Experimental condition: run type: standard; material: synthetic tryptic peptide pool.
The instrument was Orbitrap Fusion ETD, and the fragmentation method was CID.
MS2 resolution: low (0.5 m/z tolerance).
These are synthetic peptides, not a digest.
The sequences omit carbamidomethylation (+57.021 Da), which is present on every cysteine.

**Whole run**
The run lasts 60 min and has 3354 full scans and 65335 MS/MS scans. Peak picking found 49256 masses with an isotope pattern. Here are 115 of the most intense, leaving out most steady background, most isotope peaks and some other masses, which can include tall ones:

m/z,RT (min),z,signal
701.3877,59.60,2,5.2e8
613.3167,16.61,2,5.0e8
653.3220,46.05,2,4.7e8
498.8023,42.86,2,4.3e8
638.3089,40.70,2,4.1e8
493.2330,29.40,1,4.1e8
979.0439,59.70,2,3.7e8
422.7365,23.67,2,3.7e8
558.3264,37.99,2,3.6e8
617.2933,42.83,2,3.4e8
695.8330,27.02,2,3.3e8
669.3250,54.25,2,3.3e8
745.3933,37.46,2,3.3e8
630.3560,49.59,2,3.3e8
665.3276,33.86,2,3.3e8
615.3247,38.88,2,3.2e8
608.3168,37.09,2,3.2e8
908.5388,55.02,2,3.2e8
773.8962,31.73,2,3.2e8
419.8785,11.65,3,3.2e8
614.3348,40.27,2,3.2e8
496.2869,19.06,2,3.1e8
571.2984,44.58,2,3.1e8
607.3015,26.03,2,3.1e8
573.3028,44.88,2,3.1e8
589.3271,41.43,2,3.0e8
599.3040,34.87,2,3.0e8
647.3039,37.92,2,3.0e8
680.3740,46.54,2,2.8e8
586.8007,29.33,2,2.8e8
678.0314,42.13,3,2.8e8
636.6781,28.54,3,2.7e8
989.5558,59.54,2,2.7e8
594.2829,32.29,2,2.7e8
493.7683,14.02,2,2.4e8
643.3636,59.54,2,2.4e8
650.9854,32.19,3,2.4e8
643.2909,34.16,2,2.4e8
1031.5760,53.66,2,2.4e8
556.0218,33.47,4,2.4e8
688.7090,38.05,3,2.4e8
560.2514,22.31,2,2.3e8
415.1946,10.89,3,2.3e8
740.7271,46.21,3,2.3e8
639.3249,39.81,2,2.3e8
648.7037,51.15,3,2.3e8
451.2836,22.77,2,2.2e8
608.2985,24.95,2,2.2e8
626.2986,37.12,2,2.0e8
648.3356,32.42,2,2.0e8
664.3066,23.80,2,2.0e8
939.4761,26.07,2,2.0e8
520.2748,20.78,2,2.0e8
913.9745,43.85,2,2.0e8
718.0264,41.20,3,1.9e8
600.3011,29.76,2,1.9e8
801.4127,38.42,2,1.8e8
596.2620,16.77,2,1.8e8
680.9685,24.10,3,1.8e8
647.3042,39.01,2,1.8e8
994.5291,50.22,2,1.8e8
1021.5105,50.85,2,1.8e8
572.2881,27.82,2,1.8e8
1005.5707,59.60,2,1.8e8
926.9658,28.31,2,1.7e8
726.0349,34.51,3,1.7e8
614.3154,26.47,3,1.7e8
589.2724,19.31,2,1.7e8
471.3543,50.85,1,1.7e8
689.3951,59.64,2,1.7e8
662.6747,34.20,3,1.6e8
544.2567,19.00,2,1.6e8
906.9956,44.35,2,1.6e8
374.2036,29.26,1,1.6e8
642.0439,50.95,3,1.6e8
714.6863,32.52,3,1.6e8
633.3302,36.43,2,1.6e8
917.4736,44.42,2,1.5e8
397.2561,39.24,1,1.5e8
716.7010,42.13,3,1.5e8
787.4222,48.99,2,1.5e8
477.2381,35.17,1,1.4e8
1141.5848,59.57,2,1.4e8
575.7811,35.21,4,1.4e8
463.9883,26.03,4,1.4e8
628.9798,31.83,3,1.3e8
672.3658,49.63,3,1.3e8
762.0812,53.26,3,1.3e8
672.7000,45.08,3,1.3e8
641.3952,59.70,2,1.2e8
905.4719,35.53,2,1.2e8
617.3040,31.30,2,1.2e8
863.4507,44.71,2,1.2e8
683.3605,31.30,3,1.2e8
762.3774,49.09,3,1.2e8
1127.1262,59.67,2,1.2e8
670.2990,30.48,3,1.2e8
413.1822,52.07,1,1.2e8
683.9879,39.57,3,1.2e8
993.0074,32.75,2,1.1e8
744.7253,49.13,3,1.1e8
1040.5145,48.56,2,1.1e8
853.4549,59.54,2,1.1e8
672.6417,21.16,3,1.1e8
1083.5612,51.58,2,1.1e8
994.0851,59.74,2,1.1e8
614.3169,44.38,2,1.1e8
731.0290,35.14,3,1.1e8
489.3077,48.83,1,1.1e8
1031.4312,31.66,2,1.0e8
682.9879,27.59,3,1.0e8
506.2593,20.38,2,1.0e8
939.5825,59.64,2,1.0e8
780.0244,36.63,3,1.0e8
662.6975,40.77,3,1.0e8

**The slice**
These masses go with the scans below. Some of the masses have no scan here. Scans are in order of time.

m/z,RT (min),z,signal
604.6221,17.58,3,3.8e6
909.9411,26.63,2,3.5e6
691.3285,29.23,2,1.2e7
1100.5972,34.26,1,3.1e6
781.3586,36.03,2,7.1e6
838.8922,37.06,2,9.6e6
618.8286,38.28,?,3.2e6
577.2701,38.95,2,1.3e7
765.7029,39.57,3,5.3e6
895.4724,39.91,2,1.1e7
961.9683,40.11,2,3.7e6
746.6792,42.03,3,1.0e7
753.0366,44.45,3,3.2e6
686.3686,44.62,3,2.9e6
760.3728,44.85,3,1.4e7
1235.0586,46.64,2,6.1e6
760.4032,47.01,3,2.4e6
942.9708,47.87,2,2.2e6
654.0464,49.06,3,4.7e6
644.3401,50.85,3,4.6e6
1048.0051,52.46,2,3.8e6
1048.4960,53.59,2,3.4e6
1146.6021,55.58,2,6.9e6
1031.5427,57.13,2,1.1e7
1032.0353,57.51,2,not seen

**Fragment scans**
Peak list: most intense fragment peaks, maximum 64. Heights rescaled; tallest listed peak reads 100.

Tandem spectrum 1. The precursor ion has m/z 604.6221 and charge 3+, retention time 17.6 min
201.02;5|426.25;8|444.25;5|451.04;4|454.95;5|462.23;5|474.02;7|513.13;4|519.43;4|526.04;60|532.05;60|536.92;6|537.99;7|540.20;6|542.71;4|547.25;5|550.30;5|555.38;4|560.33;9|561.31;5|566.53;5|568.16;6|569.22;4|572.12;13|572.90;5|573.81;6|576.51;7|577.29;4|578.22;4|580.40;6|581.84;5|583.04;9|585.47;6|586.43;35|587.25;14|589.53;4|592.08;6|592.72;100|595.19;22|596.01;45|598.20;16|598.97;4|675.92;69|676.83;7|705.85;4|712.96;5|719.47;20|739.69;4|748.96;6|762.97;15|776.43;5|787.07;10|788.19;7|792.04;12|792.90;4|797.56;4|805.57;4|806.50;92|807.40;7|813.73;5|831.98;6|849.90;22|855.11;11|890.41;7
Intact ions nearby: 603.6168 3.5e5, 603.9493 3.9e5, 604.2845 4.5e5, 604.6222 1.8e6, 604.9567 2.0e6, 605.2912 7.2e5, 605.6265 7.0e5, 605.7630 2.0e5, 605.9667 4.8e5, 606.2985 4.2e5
Annotation: none made
Peptide candidates: none found

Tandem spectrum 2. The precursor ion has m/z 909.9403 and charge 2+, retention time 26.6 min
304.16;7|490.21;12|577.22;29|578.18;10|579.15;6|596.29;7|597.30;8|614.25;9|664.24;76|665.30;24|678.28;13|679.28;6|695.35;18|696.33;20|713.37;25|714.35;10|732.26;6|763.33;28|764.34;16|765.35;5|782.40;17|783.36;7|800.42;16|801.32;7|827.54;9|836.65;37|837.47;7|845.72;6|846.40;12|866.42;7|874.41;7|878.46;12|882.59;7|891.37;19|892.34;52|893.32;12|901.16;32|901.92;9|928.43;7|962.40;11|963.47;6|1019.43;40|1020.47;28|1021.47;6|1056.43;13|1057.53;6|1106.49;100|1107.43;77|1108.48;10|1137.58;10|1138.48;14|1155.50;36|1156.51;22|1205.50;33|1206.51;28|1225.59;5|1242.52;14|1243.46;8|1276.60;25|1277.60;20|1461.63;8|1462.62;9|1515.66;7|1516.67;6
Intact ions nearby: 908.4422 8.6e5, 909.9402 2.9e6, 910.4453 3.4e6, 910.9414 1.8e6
Annotation: y2 (304.16), y3 (490.21), y4 (577.22), y5 (664.24), y6 (763.33), y7 (891.37), y8 (962.40), y9 (1019.43), y10 (1106.49), y11 (1205.50), y12 (1276.60), y14 (1461.63), y16²⁺ (846.40), b7 (614.25), b8 (713.37), b9 (800.42), b11 (928.43), b12 (1056.43), b13 (1155.50), b14 (1242.52), b16 (1515.66), b17²⁺ (836.65), b7-H2O (596.29), b7-NH3 (597.30), b8-H2O (695.35), b8-NH3 (696.33), b13-H2O (1137.58), b13-NH3 (1138.48), b14-NH3 (1225.59), parent-H2O²⁺ (901.16), y4 iso1 (578.18), y5 iso1 (665.30), b8 iso1 (714.35), y6 iso1 (764.34), b9 iso1 (801.32), y8 iso1 (963.47), y9 iso1 (1020.47), b12 iso1 (1057.53), y10 iso1 (1107.43), b13 iso1 (1156.51), y11 iso1 (1206.51), b14 iso1 (1243.46), y12 iso1 (1277.60), y14 iso1 (1462.62), b16 iso1 (1516.67)
Peptide candidates:
1) AGQTGQAVSGAQVSSWRE (0.99)

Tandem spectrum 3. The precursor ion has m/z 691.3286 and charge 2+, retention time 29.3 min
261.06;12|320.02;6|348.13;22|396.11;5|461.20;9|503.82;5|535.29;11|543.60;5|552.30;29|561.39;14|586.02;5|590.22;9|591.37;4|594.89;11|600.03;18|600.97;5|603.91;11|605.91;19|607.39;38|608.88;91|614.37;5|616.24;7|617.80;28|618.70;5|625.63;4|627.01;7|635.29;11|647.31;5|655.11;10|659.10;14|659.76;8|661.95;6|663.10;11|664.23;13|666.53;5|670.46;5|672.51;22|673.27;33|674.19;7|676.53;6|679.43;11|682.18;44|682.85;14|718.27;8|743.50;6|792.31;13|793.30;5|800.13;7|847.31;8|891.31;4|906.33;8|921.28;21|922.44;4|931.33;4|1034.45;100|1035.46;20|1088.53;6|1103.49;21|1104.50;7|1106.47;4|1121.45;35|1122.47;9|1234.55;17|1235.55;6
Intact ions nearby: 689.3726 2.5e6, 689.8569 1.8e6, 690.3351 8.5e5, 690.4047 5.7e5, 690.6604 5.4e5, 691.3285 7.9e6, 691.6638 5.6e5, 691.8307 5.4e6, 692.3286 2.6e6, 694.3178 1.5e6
Annotation: y2 (261.06), y3 (348.13), y4 (461.20), y5 (590.22), y6 (718.27), y7 (847.31), b4 (535.29), b5 (664.23), b6 (792.31), b7 (921.28), b8 (1034.45), b9 (1121.45), b10 (1234.55), b10²⁺ (617.80), b5-NH3 (647.31), b9-H2O (1103.49), b10-H2O²⁺ (608.88), parent-H2O²⁺ (682.18), y5 iso1 (591.37), b6 iso1 (793.30), b7 iso1 (922.44), b8 iso1 (1035.46)
Peptide candidates:
1) KNYEEQEISLE (0.99)

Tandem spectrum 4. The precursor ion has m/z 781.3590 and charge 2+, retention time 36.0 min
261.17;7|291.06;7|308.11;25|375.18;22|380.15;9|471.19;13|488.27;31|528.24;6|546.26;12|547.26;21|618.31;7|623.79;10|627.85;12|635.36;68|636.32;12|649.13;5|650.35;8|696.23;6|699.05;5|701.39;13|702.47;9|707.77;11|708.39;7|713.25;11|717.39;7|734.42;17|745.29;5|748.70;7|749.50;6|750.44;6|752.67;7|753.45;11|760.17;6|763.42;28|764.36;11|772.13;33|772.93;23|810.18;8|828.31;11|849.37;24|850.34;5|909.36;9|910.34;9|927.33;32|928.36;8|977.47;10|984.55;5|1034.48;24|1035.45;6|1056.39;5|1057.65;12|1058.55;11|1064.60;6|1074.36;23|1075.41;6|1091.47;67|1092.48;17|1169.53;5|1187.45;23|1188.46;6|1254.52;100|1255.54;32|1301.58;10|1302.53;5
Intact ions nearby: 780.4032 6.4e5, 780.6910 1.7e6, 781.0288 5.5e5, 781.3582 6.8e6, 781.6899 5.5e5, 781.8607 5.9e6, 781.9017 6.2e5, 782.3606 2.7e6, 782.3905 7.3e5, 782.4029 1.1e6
Annotation: y2 (261.17), y3 (375.18), y4 (488.27), y5 (635.36), y6 (734.42), y7 (849.37), y8 (977.47), y9 (1034.48), y10 (1091.47), y10²⁺ (546.26), y11 (1254.52), y11²⁺ (627.85), y12²⁺ (707.77), b2 (308.11), b3 (471.19), b4 (528.24), b6 (713.25), b7 (828.31), b8 (927.33), b9 (1074.36), b10 (1187.45), b11 (1301.58), y5-NH3 (618.31), y6-NH3 (717.39), b2-NH3 (291.06), b6-NH3 (696.23), b7-H2O (810.18), b8-H2O (909.36), b8-NH3 (910.34), b9-H2O (1056.39), b10-H2O (1169.53), parent-H2O²⁺ (772.13), y5 iso1 (636.32), y7 iso1 (850.34), b8 iso1 (928.36), y9 iso1 (1035.45), b9 iso1 (1075.41), y10 iso1 (1092.48), b10 iso1 (1188.46), y11 iso1 (1255.54), b11 iso1 (1302.53)
Peptide candidates:
1) FCYGGQDVFLNNK (0.99)

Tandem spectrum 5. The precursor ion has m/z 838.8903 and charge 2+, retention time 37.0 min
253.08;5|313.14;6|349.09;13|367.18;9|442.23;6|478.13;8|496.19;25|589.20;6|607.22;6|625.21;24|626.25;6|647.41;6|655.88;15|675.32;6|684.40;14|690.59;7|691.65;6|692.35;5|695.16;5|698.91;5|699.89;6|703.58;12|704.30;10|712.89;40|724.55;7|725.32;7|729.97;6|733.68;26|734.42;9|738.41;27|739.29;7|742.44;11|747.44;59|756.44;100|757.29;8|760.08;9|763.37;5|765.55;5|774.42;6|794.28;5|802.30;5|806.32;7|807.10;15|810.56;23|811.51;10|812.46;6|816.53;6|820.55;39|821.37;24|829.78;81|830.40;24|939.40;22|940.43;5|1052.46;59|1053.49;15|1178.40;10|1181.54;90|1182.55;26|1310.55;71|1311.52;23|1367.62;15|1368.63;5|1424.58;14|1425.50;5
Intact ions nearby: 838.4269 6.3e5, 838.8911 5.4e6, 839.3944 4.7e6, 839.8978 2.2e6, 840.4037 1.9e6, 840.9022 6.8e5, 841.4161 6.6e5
Annotation: y2 (253.08), y4 (367.18), y5 (496.19), y6 (625.21), y7 (738.41), y11 (1178.40), y13²⁺ (703.58), y14²⁺ (760.08), b9 (939.40), b10 (1052.46), b11 (1181.54), b12 (1310.55), b12²⁺ (655.88), b13 (1367.62), b13²⁺ (684.40), b14 (1424.58), b14²⁺ (712.89), b15²⁺ (756.44), y4-H2O (349.09), y5-H2O (478.13), y6-H2O (607.22), b15-H2O²⁺ (747.44), parent-H2O²⁺ (829.78), y6 iso1 (626.25), y7 iso1 (739.29), b9 iso1 (940.43), b10 iso1 (1053.49), b11 iso1 (1182.55), b12 iso1 (1311.52), b13 iso1 (1368.63), b14 iso1 (1425.50)
Peptide candidates:
1) SALNLSHSELEEGGSF (0.99)

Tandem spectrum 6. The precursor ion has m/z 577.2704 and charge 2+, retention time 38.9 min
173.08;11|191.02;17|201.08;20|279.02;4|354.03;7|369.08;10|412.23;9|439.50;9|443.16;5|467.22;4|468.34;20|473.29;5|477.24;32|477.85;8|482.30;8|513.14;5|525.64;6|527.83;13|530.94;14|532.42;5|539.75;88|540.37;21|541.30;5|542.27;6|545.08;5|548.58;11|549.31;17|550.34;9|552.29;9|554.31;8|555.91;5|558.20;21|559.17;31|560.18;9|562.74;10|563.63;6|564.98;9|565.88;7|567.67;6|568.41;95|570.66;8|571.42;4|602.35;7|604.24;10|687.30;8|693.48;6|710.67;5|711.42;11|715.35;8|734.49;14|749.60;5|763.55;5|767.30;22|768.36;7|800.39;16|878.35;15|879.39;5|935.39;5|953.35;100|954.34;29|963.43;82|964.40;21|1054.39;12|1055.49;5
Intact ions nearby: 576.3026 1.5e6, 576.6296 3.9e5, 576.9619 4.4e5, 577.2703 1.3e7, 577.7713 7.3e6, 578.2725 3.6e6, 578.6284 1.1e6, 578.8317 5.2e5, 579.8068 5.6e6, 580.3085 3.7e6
Annotation: y2 (191.02), y3 (354.03), y4 (467.22), y5 (604.24), y6 (767.30), y7 (953.35), y7²⁺ (477.24), y8 (1054.39), y8²⁺ (527.83), b2 (201.08), b5 (687.30), b6 (800.39), b7 (963.43), b7²⁺ (482.30), b8²⁺ (539.75), y7-H2O²⁺ (468.34), b3-H2O (369.08), a2 (173.08), parent-H2O²⁺ (568.41), y6 iso1 (768.36), y7 iso1 (954.34), b7 iso1 (964.40), y8 iso1 (1055.49)
Peptide candidates:
1) VTWYHLYDG (0.99)

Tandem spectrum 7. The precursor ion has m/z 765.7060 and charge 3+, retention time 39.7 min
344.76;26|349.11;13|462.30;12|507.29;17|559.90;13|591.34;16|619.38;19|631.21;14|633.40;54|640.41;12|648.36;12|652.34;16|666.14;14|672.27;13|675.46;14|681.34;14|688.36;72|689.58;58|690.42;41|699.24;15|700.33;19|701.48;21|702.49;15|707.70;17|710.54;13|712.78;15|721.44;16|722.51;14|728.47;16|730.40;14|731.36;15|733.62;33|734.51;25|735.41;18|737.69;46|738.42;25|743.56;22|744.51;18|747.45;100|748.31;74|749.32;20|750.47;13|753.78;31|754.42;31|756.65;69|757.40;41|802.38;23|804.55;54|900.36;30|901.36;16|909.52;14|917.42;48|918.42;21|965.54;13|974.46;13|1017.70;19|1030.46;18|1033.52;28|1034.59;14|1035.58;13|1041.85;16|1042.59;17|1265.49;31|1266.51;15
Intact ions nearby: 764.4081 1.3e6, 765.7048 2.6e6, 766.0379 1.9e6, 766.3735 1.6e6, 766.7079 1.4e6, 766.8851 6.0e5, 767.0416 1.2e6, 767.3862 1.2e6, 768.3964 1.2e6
Annotation: y3 (349.11), y4 (462.30), y5 (591.34), y6 (688.36), y6²⁺ (344.76), y7 (802.38), y8 (917.42), y9 (1030.46), y12²⁺ (728.47), y17²⁺ (1041.85), b9²⁺ (559.90), b10 (1265.49), b10²⁺ (633.40), b12²⁺ (747.45), b13²⁺ (804.55), b16²⁺ (974.46), b17²⁺ (1017.70), b12-H2O²⁺ (738.42), y8 iso1 (918.42), b10 iso1 (1266.51)
Peptide candidates:
1) LVM(ox)ETIHDYFIDNPEISSR (0.98)

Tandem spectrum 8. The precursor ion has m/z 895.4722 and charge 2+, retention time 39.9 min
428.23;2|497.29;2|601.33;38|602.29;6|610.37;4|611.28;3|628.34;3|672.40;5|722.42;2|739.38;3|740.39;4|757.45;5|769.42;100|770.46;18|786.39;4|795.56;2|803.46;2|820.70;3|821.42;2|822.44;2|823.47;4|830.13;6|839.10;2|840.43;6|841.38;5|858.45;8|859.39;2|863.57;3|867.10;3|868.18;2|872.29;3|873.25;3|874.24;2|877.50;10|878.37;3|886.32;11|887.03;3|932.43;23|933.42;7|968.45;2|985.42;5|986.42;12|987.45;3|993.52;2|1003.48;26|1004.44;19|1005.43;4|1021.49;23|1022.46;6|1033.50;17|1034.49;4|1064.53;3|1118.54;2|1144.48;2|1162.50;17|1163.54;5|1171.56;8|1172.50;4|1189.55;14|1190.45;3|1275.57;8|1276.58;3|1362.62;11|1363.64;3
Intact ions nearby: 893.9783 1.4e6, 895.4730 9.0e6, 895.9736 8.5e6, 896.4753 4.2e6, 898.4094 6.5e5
Annotation: y5 (601.33), y6 (672.40), y7 (769.42), y8 (932.43), y9 (1033.50), y10 (1162.50), y11 (1275.57), y12 (1362.62), b4 (428.23), b6 (628.34), b7 (757.45), b8 (858.45), b9 (1021.49), b10 (1118.54), b11 (1189.55), y10-H2O (1144.48), b5-H2O (497.29), b6-H2O (610.37), b7-H2O (739.38), b7-NH3 (740.39), b8-H2O (840.43), b9-H2O (1003.48), b11-H2O (1171.56), a9 (993.52), parent-H2O²⁺ (886.32), y5 iso1 (602.29), y7 iso1 (770.46), b8 iso1 (859.39), y8 iso1 (933.42), b9 iso1 (1022.46), y9 iso1 (1034.49), y10 iso1 (1163.54), b11 iso1 (1190.45), y11 iso1 (1276.58), y12 iso1 (1363.64)
Peptide candidates:
1) LSNLSLETYPAPRESL (0.99)

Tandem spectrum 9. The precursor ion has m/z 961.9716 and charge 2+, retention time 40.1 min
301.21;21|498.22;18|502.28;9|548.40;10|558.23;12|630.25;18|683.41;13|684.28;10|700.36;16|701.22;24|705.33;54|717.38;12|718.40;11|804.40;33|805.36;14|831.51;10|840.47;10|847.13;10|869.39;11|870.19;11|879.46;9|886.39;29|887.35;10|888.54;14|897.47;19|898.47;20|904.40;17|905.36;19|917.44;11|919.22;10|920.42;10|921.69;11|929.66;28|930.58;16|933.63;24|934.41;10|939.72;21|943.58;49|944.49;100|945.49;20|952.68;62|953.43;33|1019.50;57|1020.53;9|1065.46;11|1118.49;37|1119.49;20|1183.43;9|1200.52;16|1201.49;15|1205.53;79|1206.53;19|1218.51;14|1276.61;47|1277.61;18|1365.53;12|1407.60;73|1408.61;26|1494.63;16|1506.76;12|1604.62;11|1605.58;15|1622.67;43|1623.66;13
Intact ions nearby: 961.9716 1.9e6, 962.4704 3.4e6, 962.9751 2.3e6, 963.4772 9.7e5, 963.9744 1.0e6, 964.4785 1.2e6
Annotation: y3 (301.21), y5 (558.23), y6 (705.33), y7 (804.40), y8 (905.36), y9 (1019.50), y10 (1118.49), y11 (1205.53), y12 (1276.61), y13 (1407.60), y14 (1506.76), b8 (805.36), b9 (904.40), b12 (1218.51), b13 (1365.53), b14 (1494.63), b15 (1622.67), b5-H2O (498.22), b6-NH3 (630.25), b7-H2O (700.36), b7-NH3 (701.22), b9-H2O (886.39), b12-H2O (1200.52), b15-H2O (1604.62), b15-NH3 (1605.58), parent-H2O²⁺ (952.68), y9 iso1 (1020.53), y11 iso1 (1206.53), y12 iso1 (1277.61), y13 iso1 (1408.61), b15 iso1 (1623.66)
Peptide candidates:
1) SNTNVMASVNTVFEQPGK (0.99)

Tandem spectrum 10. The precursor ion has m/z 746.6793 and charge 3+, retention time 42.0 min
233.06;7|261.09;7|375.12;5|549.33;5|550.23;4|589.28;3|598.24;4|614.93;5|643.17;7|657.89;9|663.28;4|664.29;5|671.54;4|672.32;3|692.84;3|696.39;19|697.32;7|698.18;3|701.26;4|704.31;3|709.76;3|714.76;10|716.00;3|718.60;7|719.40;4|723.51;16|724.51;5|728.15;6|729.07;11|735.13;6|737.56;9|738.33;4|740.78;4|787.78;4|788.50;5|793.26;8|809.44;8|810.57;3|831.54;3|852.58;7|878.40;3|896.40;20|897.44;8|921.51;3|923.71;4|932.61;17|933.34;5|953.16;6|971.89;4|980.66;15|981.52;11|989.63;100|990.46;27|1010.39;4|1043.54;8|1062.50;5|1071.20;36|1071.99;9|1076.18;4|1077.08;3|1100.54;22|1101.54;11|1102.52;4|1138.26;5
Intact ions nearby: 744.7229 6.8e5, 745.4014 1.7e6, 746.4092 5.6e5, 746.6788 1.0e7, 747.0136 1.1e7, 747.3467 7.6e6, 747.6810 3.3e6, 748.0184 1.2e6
Annotation: y5 (549.33), y6 (696.39), y7 (809.44), y8 (896.40), y9 (1043.54), y10 (1100.54), y11²⁺ (614.93), y13²⁺ (723.51), y14²⁺ (787.78), y15²⁺ (852.58), y16²⁺ (932.61), y17²⁺ (989.63), y18²⁺ (1071.20), b2 (261.09), b3 (375.12), b5 (664.29), b6 (793.26), b8 (1010.39), b10²⁺ (598.24), y17-H2O²⁺ (980.66), a2 (233.06), y6 iso1 (697.32), y7 iso1 (810.57), y8 iso1 (897.44), y10 iso1 (1101.54)
Peptide candidates:
1) PYNCEECGKGFSIFSTLTK (0.99)

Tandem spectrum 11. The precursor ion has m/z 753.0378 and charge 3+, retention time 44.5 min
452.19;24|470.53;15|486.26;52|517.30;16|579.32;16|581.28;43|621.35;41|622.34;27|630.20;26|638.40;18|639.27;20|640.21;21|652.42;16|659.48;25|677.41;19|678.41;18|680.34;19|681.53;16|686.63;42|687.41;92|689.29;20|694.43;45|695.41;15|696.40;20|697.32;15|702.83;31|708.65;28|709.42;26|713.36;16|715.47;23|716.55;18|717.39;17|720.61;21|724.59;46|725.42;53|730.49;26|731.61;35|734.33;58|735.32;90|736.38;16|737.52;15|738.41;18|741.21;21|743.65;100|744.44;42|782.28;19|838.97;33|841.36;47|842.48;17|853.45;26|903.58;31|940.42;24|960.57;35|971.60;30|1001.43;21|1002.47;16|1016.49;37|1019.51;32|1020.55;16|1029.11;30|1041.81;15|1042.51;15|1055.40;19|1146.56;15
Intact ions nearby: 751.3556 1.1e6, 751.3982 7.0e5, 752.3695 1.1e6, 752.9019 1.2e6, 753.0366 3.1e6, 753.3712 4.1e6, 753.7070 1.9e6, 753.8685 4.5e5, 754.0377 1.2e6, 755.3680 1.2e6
Annotation: y3 (452.19), y4 (581.28), y5 (694.43), y6 (841.36), y7 (940.42), y10²⁺ (687.41), y11²⁺ (743.65), b11²⁺ (659.48), b14²⁺ (838.97), b15²⁺ (903.58), b16²⁺ (960.57), b6-H2O (639.27), y5-NH3 or y16³⁺ (677.41), y5 iso1 (695.41), y6 iso1 (842.48)
Peptide candidates:
1) LDTAQQNLYRNVM(ox)LENYR (0.99)

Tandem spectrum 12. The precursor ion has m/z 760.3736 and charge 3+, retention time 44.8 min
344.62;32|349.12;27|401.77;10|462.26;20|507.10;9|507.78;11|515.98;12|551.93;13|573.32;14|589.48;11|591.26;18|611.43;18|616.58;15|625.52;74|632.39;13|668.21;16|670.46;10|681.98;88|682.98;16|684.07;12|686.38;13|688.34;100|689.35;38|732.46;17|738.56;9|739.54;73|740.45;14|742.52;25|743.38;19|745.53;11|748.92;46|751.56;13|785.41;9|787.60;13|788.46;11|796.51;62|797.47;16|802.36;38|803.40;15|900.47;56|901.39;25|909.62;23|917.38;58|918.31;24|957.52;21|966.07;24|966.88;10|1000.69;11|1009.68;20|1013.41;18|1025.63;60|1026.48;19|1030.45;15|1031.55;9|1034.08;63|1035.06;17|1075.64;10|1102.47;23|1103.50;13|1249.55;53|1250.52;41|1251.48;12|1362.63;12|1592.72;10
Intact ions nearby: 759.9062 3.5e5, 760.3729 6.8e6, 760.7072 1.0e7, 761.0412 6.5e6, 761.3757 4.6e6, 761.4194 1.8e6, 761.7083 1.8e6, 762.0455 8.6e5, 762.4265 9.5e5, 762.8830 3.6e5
Against scan 7, this peptide measures about 16.00 Da lighter. The peaks in common include that scan's y3, y4, y5, y6, y7, y8 and y9. Moved by the same mass, divided by the ion's charge: scan 7's b9²⁺ to 551.93, b10 to 1249.55, b10²⁺ to 625.52, b12²⁺ to 739.54, b13²⁺ to 796.51.
Annotation: y3 (349.12), y4 (462.26), y5 (591.26), y6 (688.34), y7 (802.36), y7²⁺ (401.77), y8 (917.38), y9 (1030.45), y9²⁺ (515.98), y10²⁺ (589.48), y13 (1592.72), y17²⁺ (1034.08), b9 (1102.47), b9²⁺ (551.93), b10 (1249.55), b10²⁺ (625.52), b11 (1362.63), b11²⁺ (681.98), b12²⁺ (739.54), b13²⁺ (796.51), b15²⁺ (909.62), b16²⁺ (966.07), b17²⁺ (1009.68), y5-H2O (573.32), y9-NH3 (1013.41), b15-H2O²⁺ (900.47), y6 iso1 (689.35), y7 iso1 (803.40), y8 iso1 (918.31), y9 iso1 (1031.55), b9 iso1 (1103.50), b10 iso1 (1250.52)
Peptide candidates:
1) LVMETIHDYFIDNPEISSR (0.99)

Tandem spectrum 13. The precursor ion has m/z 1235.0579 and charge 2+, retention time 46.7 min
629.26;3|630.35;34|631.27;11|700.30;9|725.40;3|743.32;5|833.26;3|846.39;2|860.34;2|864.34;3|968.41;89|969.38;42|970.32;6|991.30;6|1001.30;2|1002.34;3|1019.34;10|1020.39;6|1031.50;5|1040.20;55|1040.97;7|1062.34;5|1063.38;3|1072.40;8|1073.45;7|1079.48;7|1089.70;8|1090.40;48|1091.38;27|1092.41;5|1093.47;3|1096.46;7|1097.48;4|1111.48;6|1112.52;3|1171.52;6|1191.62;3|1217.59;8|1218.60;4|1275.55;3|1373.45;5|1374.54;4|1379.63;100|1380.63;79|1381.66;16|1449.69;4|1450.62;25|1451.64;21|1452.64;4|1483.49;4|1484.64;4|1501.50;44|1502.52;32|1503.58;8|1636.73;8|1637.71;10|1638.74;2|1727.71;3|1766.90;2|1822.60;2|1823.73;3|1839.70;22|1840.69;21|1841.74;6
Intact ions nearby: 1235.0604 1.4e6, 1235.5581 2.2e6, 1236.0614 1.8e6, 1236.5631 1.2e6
Annotation: y5 (630.35), y6 (743.32), y8 (968.41), y9 (1096.46), y11 (1379.63), y12 (1450.62), y13 (1636.73), y17²⁺ (1040.20), y18²⁺ (1089.70), b7 (833.26), b8 (1019.34), b9 (1090.40), b11 (1373.45), b12 (1501.50), b15 (1839.70), y6-H2O (725.40), y9-NH3 (1079.48), b8-H2O (1001.30), b8-NH3 (1002.34), b9-H2O (1072.40), b12-H2O (1483.49), b12-NH3 (1484.64), a8 (991.30), a9 (1062.34), y5 iso1 (631.27), y8 iso1 (969.38), b8 iso1 (1020.39), b9-H2O iso1 (1073.45), b9 iso1 (1091.38), y9 iso1 (1097.48), b11 iso1 (1374.54), y11 iso1 (1380.63), y12 iso1 (1451.64), b12 iso1 (1502.52), y13 iso1 (1637.71), b15 iso1 (1840.69)
Peptide candidates:
1) CMVPESEWAPWQPQLPCEPK (0.99)

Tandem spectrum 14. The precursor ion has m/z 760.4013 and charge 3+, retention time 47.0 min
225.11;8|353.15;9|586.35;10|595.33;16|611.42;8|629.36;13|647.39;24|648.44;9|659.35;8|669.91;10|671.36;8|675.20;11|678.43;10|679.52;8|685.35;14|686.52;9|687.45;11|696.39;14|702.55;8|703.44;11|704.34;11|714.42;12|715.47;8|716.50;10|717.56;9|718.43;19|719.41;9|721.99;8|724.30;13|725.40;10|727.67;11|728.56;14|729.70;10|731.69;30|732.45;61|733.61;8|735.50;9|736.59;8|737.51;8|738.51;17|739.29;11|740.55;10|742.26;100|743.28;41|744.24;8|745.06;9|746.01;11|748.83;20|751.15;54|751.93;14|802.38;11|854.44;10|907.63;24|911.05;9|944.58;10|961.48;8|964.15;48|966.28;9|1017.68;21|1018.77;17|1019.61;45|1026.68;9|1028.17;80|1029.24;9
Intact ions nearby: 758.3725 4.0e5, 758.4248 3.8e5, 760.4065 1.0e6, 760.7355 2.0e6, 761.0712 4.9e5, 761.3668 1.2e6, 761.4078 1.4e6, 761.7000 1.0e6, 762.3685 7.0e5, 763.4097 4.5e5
Annotation: y6 (687.45), y8 (944.58), y12²⁺ (721.99), y15²⁺ (907.63), y16²⁺ (964.15), y17²⁺ (1028.17), b2 (225.11), b3 (353.15), b5 (595.33), b6 (724.30), b17²⁺ (1017.68)
Peptide candidates:
1) SHQIEELEQQIEKLQAEVK (0.99)

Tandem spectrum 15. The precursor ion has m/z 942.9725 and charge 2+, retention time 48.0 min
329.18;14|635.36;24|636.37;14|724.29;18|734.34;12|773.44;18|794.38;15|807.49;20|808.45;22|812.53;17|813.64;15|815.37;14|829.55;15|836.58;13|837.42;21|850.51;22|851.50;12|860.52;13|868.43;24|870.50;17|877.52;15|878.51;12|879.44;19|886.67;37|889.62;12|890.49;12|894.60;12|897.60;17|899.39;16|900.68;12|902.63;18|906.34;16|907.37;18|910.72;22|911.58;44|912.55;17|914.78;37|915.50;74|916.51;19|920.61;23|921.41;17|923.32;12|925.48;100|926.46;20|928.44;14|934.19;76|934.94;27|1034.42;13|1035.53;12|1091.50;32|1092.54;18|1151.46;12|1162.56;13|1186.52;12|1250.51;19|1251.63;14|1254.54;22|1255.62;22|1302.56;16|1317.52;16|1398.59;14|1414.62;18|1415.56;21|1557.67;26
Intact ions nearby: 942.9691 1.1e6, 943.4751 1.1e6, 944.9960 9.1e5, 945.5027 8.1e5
Against scan 4, this peptide measures about 323.23 Da heavier. The peaks in common include that scan's y5, y6, y9, y10 and y11. Moved by the same mass: scan 4's b3 to 794.38 (b6 here), b7 to 1151.46 (b10 here), b8 to 1250.51 (b11 here).
Annotation: y5 (635.36), y6 (734.34), y9 (1034.42), y10 (1091.50), y11 (1254.54), y12 (1414.62), y15²⁺ (886.67), b6 (794.38), b10 (1151.46), b11 (1250.51), parent-H2O²⁺ (934.19), y10 iso1 (1092.54), b11 iso1 (1251.63), y11 iso1 (1255.62)
Peptide candidates:
1) LPLFCYGGQDVFLNNK (0.99)

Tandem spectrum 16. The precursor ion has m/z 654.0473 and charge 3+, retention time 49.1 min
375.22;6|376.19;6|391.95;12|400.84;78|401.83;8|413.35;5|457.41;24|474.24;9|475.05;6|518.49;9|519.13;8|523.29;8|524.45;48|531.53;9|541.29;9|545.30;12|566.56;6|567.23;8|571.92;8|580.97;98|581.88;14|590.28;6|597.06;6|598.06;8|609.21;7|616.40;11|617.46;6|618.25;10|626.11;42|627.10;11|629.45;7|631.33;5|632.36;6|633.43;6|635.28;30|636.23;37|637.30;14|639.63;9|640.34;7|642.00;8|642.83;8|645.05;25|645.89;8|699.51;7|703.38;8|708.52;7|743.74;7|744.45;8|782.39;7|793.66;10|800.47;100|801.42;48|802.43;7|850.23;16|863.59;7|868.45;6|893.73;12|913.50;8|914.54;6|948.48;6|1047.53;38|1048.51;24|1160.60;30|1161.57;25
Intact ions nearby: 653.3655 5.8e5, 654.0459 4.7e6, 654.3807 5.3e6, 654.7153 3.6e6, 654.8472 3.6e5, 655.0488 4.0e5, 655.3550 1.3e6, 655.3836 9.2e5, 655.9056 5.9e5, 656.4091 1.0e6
Annotation: y3 (375.22), y4 (474.24), y5 (545.30), y6 (616.40), y8 (800.47), y8²⁺ (400.84), y9 (913.50), y9²⁺ (457.41), b8 (948.48), b9 (1047.53), b9²⁺ (524.45), b10 (1160.60), b10²⁺ (580.97), b11²⁺ (629.45), b13²⁺ (708.52), b15²⁺ (793.66), b16²⁺ (850.23), b17²⁺ (893.73), y8-H2O (782.39), y6 iso1 (617.46), y8 iso1 (801.42), y9 iso1 (914.54), b9 iso1 (1048.51), b10 iso1 (1161.57)
Peptide candidates:
1) LQIHLDDIVIPSAAVISR (0.99)

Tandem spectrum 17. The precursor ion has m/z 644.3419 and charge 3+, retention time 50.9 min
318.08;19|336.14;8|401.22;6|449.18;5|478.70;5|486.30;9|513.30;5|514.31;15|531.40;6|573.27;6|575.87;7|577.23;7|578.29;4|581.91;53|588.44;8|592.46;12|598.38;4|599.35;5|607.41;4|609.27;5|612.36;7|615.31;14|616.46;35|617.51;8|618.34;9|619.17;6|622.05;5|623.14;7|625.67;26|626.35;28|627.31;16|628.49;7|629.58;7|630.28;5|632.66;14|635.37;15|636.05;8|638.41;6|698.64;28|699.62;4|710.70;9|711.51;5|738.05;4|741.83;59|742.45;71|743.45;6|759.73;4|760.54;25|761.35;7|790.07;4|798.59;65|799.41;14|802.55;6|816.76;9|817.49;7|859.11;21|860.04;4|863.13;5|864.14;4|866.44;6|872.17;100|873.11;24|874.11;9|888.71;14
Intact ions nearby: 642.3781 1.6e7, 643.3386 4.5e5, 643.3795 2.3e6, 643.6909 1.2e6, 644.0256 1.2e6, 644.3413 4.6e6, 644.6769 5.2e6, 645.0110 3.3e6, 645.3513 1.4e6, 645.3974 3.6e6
Annotation: y5 (577.23), y8²⁺ (478.70), y10²⁺ (592.46), y12²⁺ (698.64), y13²⁺ (741.83), y14²⁺ (798.59), y15²⁺ (872.17), y15³⁺ (581.91), b3 (336.14), b4 (449.18), b6 (635.37), b16²⁺ (888.71), b3-H2O or b6²⁺ (318.08)
Peptide candidates:
1) STFLSVINLLEHHANVH (0.99)

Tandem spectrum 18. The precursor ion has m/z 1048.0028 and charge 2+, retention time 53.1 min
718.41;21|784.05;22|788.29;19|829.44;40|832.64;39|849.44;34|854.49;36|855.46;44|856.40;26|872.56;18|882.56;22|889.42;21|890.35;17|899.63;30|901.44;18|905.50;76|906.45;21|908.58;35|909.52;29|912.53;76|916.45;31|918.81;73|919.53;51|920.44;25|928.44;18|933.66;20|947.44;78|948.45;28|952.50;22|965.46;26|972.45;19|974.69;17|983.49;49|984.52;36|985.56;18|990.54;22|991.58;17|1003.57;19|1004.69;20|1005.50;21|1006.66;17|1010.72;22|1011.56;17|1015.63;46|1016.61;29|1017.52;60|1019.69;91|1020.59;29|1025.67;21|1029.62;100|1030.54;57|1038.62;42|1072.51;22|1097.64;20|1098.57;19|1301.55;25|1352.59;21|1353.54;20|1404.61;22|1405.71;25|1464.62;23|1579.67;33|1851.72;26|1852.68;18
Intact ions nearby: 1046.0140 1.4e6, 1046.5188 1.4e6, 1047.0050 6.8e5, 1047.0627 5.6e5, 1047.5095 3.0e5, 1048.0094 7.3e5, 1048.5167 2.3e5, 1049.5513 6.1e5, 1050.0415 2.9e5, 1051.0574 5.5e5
Annotation: y7 (829.44), y8 (928.44), y9 (1015.63), y10 (1072.51), y12 (1301.55), y13 (1464.62), y14 (1579.67), b9-H2O (1005.50), parent-H2O²⁺ (1038.62), y9 iso1 (1016.61)
Peptide candidates:
1) VGVFLDYDNGSVSFFDVSK (0.90)

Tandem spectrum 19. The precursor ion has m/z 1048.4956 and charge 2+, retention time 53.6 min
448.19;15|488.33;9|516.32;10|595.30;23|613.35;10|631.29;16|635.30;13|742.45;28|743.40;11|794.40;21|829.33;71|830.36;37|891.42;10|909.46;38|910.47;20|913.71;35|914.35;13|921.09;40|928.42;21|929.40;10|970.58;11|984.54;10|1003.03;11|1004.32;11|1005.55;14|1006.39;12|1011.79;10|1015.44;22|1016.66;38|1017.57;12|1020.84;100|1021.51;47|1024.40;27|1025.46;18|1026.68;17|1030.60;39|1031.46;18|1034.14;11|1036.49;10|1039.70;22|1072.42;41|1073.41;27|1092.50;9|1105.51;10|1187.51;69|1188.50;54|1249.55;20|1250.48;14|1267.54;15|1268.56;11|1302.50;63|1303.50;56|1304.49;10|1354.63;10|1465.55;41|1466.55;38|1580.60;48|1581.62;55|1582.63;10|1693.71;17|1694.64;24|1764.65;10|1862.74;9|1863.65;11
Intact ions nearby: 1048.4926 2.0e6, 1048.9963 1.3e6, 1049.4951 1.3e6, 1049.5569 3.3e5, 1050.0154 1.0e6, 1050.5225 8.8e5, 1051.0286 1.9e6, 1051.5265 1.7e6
Compared with scan 18, this peptide measures about 0.99 Da heavier. Shared peaks include scan 18's y7, y8, y9 and y10.
Annotation: y4 (448.19), y5 (595.30), y6 (742.45), y7 (829.33), y8 (928.42), y9 (1015.44), y10 (1072.42), y11 (1187.51), y12 (1302.50), y13 (1465.55), y14 (1580.60), y15 (1693.71), y16²⁺ (921.09), y17²⁺ (970.58), b5 (516.32), b6 (631.29), b7 (794.40), b8 (909.46), b9 (1024.40), b12 (1267.54), b13 (1354.63), b17 (1862.74), b6-H2O (613.35), b8-H2O (891.42), b12-H2O (1249.55), a5 (488.33), parent-H2O²⁺ (1039.70), y6 iso1 (743.40), y7 iso1 (830.36), b8 iso1 (910.47), y8 iso1 (929.40), b9 iso1 (1025.46), y10 iso1 (1073.41), y11 iso1 (1188.50), b12 iso1 (1268.56), y12 iso1 (1303.50), y13 iso1 (1466.55), y14 iso1 (1581.62), b17 iso1 (1863.65)
Peptide candidates:
1) VGVFLDYDN(deam)GSVSFFDVSK (0.98)

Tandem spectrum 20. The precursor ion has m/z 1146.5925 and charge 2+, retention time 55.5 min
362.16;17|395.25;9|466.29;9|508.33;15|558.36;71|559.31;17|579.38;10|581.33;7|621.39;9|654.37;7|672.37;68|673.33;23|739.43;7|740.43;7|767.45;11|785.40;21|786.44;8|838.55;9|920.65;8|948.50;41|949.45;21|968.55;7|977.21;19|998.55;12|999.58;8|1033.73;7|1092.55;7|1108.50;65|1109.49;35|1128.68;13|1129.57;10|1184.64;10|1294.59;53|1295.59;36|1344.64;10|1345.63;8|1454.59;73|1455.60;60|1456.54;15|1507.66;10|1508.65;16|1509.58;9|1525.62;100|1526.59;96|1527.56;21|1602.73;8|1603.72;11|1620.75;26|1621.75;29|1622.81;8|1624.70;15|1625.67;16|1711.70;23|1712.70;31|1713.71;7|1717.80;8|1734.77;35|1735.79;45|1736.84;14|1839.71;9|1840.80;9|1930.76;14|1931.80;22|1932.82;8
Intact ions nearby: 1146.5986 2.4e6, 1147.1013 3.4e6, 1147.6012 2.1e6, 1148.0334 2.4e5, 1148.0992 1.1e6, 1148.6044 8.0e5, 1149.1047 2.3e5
Annotation: y3 (362.16), y5 (558.36), y6 (672.37), y7 (785.40), y8 (948.50), y9 (1108.50), y10 (1294.59), y11 (1454.59), y12 (1525.62), y13 (1624.70), y14 (1711.70), y15 (1839.71), y15²⁺ (920.65), y16²⁺ (977.21), y17²⁺ (1033.73), b5 (581.33), b7 (767.45), b8 (838.55), b9 (998.55), b10 (1184.64), b11 (1344.64), b12 (1507.66), b13 (1620.75), b14 (1734.77), y6-H2O (654.37), y12-NH3 (1508.65), b13-H2O (1602.73), b13-NH3 (1603.72), b14-NH3 (1717.80), a7 (739.43), y5 iso1 (559.31), y6 iso1 (673.33), y7 iso1 (786.44), y8 iso1 (949.45), b9 iso1 (999.58), y9 iso1 (1109.49), y10 iso1 (1295.59), b11 iso1 (1345.63), y11 iso1 (1455.60), y12-NH3 iso1 (1509.58), y12 iso1 (1526.59), b13 iso1 (1621.75), y13 iso1 (1625.67), b14 iso1 (1735.79), y15 iso1 (1840.80)
Peptide candidates:
1) ILLLQSVACWCYLNPVSQK (0.90)

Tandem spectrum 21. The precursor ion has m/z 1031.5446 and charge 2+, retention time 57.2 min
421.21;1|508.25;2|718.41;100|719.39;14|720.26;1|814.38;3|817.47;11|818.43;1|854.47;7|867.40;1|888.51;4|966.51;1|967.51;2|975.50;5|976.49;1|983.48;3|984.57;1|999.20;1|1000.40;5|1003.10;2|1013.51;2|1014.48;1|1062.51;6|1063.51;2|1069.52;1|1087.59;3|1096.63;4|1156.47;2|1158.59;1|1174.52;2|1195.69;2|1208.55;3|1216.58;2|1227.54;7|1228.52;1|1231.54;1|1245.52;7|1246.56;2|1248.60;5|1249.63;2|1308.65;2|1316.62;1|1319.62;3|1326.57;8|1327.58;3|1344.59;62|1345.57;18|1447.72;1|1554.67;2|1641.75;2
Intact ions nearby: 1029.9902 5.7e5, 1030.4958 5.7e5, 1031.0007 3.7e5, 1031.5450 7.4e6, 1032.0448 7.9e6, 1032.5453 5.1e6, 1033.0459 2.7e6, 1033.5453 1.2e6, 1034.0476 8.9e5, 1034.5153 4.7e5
Annotation: y3 (421.21), y4 (508.25), y6 (718.41), y7 (817.47), y8 (888.51), y9 (975.50), y10 (1062.51), y11 (1248.60), y12 (1319.62), b8 (814.38), b9 (1000.40), b10 (1087.59), b11 (1174.52), b12 (1245.52), b13 (1344.59), b15 (1554.67), b16 (1641.75), b9-NH3 (983.48), b11-H2O (1156.47), b12-H2O (1227.54), b13-H2O (1326.57), y6 iso1 (719.39), y7 iso1 (818.43), y9 iso1 (976.49), b9-NH3 iso1 (984.57), y10 iso1 (1063.51), b12 iso1 (1246.56), y11 iso1 (1249.63), b13 iso1 (1345.57)
Peptide candidates:
1) AVEMALQAWSSAVPLSFVR (0.99)

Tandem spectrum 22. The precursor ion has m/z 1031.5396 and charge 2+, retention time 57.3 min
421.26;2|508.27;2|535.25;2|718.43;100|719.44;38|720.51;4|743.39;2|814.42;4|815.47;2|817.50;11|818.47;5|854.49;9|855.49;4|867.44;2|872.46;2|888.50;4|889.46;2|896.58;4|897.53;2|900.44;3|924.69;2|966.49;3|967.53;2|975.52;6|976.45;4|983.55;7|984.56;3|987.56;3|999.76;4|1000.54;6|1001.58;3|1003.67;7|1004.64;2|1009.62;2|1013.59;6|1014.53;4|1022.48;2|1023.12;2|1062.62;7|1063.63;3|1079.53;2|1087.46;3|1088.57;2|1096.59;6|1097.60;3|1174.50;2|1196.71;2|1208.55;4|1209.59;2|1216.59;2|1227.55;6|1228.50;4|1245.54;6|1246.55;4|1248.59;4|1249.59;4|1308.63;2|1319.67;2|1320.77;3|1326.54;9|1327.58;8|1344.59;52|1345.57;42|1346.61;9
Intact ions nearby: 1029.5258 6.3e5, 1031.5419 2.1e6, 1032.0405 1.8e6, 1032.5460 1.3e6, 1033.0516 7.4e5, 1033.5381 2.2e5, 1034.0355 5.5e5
Same precursor as scan 21 and at about the same time. The peaks in common include that scan's y4, y6, y7, y8, y9, y10, y11 and y12.
Annotation: y3 (421.26), y4 (508.27), y6 (718.43), y7 (817.50), y8 (888.50), y9 (975.52), y10 (1062.62), y11 (1248.59), y12 (1319.67), b7 (743.39), b8 (814.42), b9 (1000.54), b10 (1087.46), b11 (1174.50), b12 (1245.54), b13 (1344.59), b9-NH3 (983.55), b12-H2O (1227.55), b13-H2O (1326.54), parent-H2O²⁺ (1022.48), y6 iso1 (719.44), b8 iso1 (815.47), y7 iso1 (818.47), y8 iso1 (889.46), y9 iso1 (976.45), b9-NH3 iso1 (984.56), b9 iso1 (1001.58), y10 iso1 (1063.63), b10 iso1 (1088.57), b12 iso1 (1246.55), y11 iso1 (1249.59), b13 iso1 (1345.57)
Peptide candidates:
1) AVEMALQAWSSAVPLSFVR (0.99)

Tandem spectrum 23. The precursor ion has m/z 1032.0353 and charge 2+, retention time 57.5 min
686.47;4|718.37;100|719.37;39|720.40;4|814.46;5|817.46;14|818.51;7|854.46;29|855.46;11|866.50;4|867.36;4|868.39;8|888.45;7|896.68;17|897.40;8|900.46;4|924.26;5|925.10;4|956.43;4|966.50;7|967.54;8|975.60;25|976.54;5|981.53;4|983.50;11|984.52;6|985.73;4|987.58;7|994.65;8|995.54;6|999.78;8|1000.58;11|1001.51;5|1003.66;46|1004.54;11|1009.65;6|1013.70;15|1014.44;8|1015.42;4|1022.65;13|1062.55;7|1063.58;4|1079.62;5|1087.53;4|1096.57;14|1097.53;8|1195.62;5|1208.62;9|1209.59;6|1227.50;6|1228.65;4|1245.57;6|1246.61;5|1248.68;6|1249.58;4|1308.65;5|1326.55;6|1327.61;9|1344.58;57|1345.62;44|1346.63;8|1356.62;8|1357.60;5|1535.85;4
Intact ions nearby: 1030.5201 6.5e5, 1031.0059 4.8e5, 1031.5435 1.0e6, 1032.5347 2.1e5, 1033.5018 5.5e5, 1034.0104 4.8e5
Annotation: y6 (718.37), y7 (817.46), y8 (888.45), y9 (975.60), y10 (1062.55), y11 (1248.68), b8 (814.46), b9 (1000.58), b10 (1087.53), b12 (1245.57), b13 (1344.58), b9-NH3 (983.50), b12-H2O (1227.50), b13-H2O (1326.55), b13-NH3 (1327.61), parent-H2O²⁺ (1022.65), y6 iso1 (719.37), y7 iso1 (818.51), y9 iso1 (976.54), b9-NH3 iso1 (984.52), b9 iso1 (1001.51), y10 iso1 (1063.58), b12 iso1 (1246.61), y11 iso1 (1249.58), b13 iso1 (1345.62)
Peptide candidates:
1) AVEMALQAWSSAVPLSFVR selected as M+1 (0.70)
2) AVEMALQ(deam)AWSSAVPLSFVR (0.15)
Either deamidation, or the instrument picked a heavier isotope.

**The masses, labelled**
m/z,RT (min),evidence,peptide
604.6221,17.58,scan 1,no label
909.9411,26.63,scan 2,AGQTGQAVSGAQVSSWRE
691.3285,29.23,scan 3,KNYEEQEISLE
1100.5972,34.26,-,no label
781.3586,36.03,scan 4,FCYGGQDVFLNNK
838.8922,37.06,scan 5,SALNLSHSELEEGGSF
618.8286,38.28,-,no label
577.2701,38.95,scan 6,VTWYHLYDG
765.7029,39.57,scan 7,LVM(ox)ETIHDYFIDNPEISSR
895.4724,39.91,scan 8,LSNLSLETYPAPRESL
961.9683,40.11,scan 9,SNTNVMASVNTVFEQPGK
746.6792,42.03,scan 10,PYNCEECGKGFSIFSTLTK
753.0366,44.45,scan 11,LDTAQQNLYRNVM(ox)LENYR
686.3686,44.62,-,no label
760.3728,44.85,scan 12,LVMETIHDYFIDNPEISSR
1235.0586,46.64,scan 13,CMVPESEWAPWQPQLPCEPK
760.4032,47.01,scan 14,SHQIEELEQQIEKLQAEVK
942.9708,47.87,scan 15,LPLFCYGGQDVFLNNK
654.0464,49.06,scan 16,LQIHLDDIVIPSAAVISR
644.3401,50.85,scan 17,STFLSVINLLEHHANVH
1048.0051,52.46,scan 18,VGVFLDYDNGSVSFFDVSK
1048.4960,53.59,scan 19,VGVFLDYDN(deam)GSVSFFDVSK
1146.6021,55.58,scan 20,ILLLQSVACWCYLNPVSQK
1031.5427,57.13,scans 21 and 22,AVEMALQAWSSAVPLSFVR
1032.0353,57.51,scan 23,AVEMALQAWSSAVPLSFVR selected as M+1 (uncertain)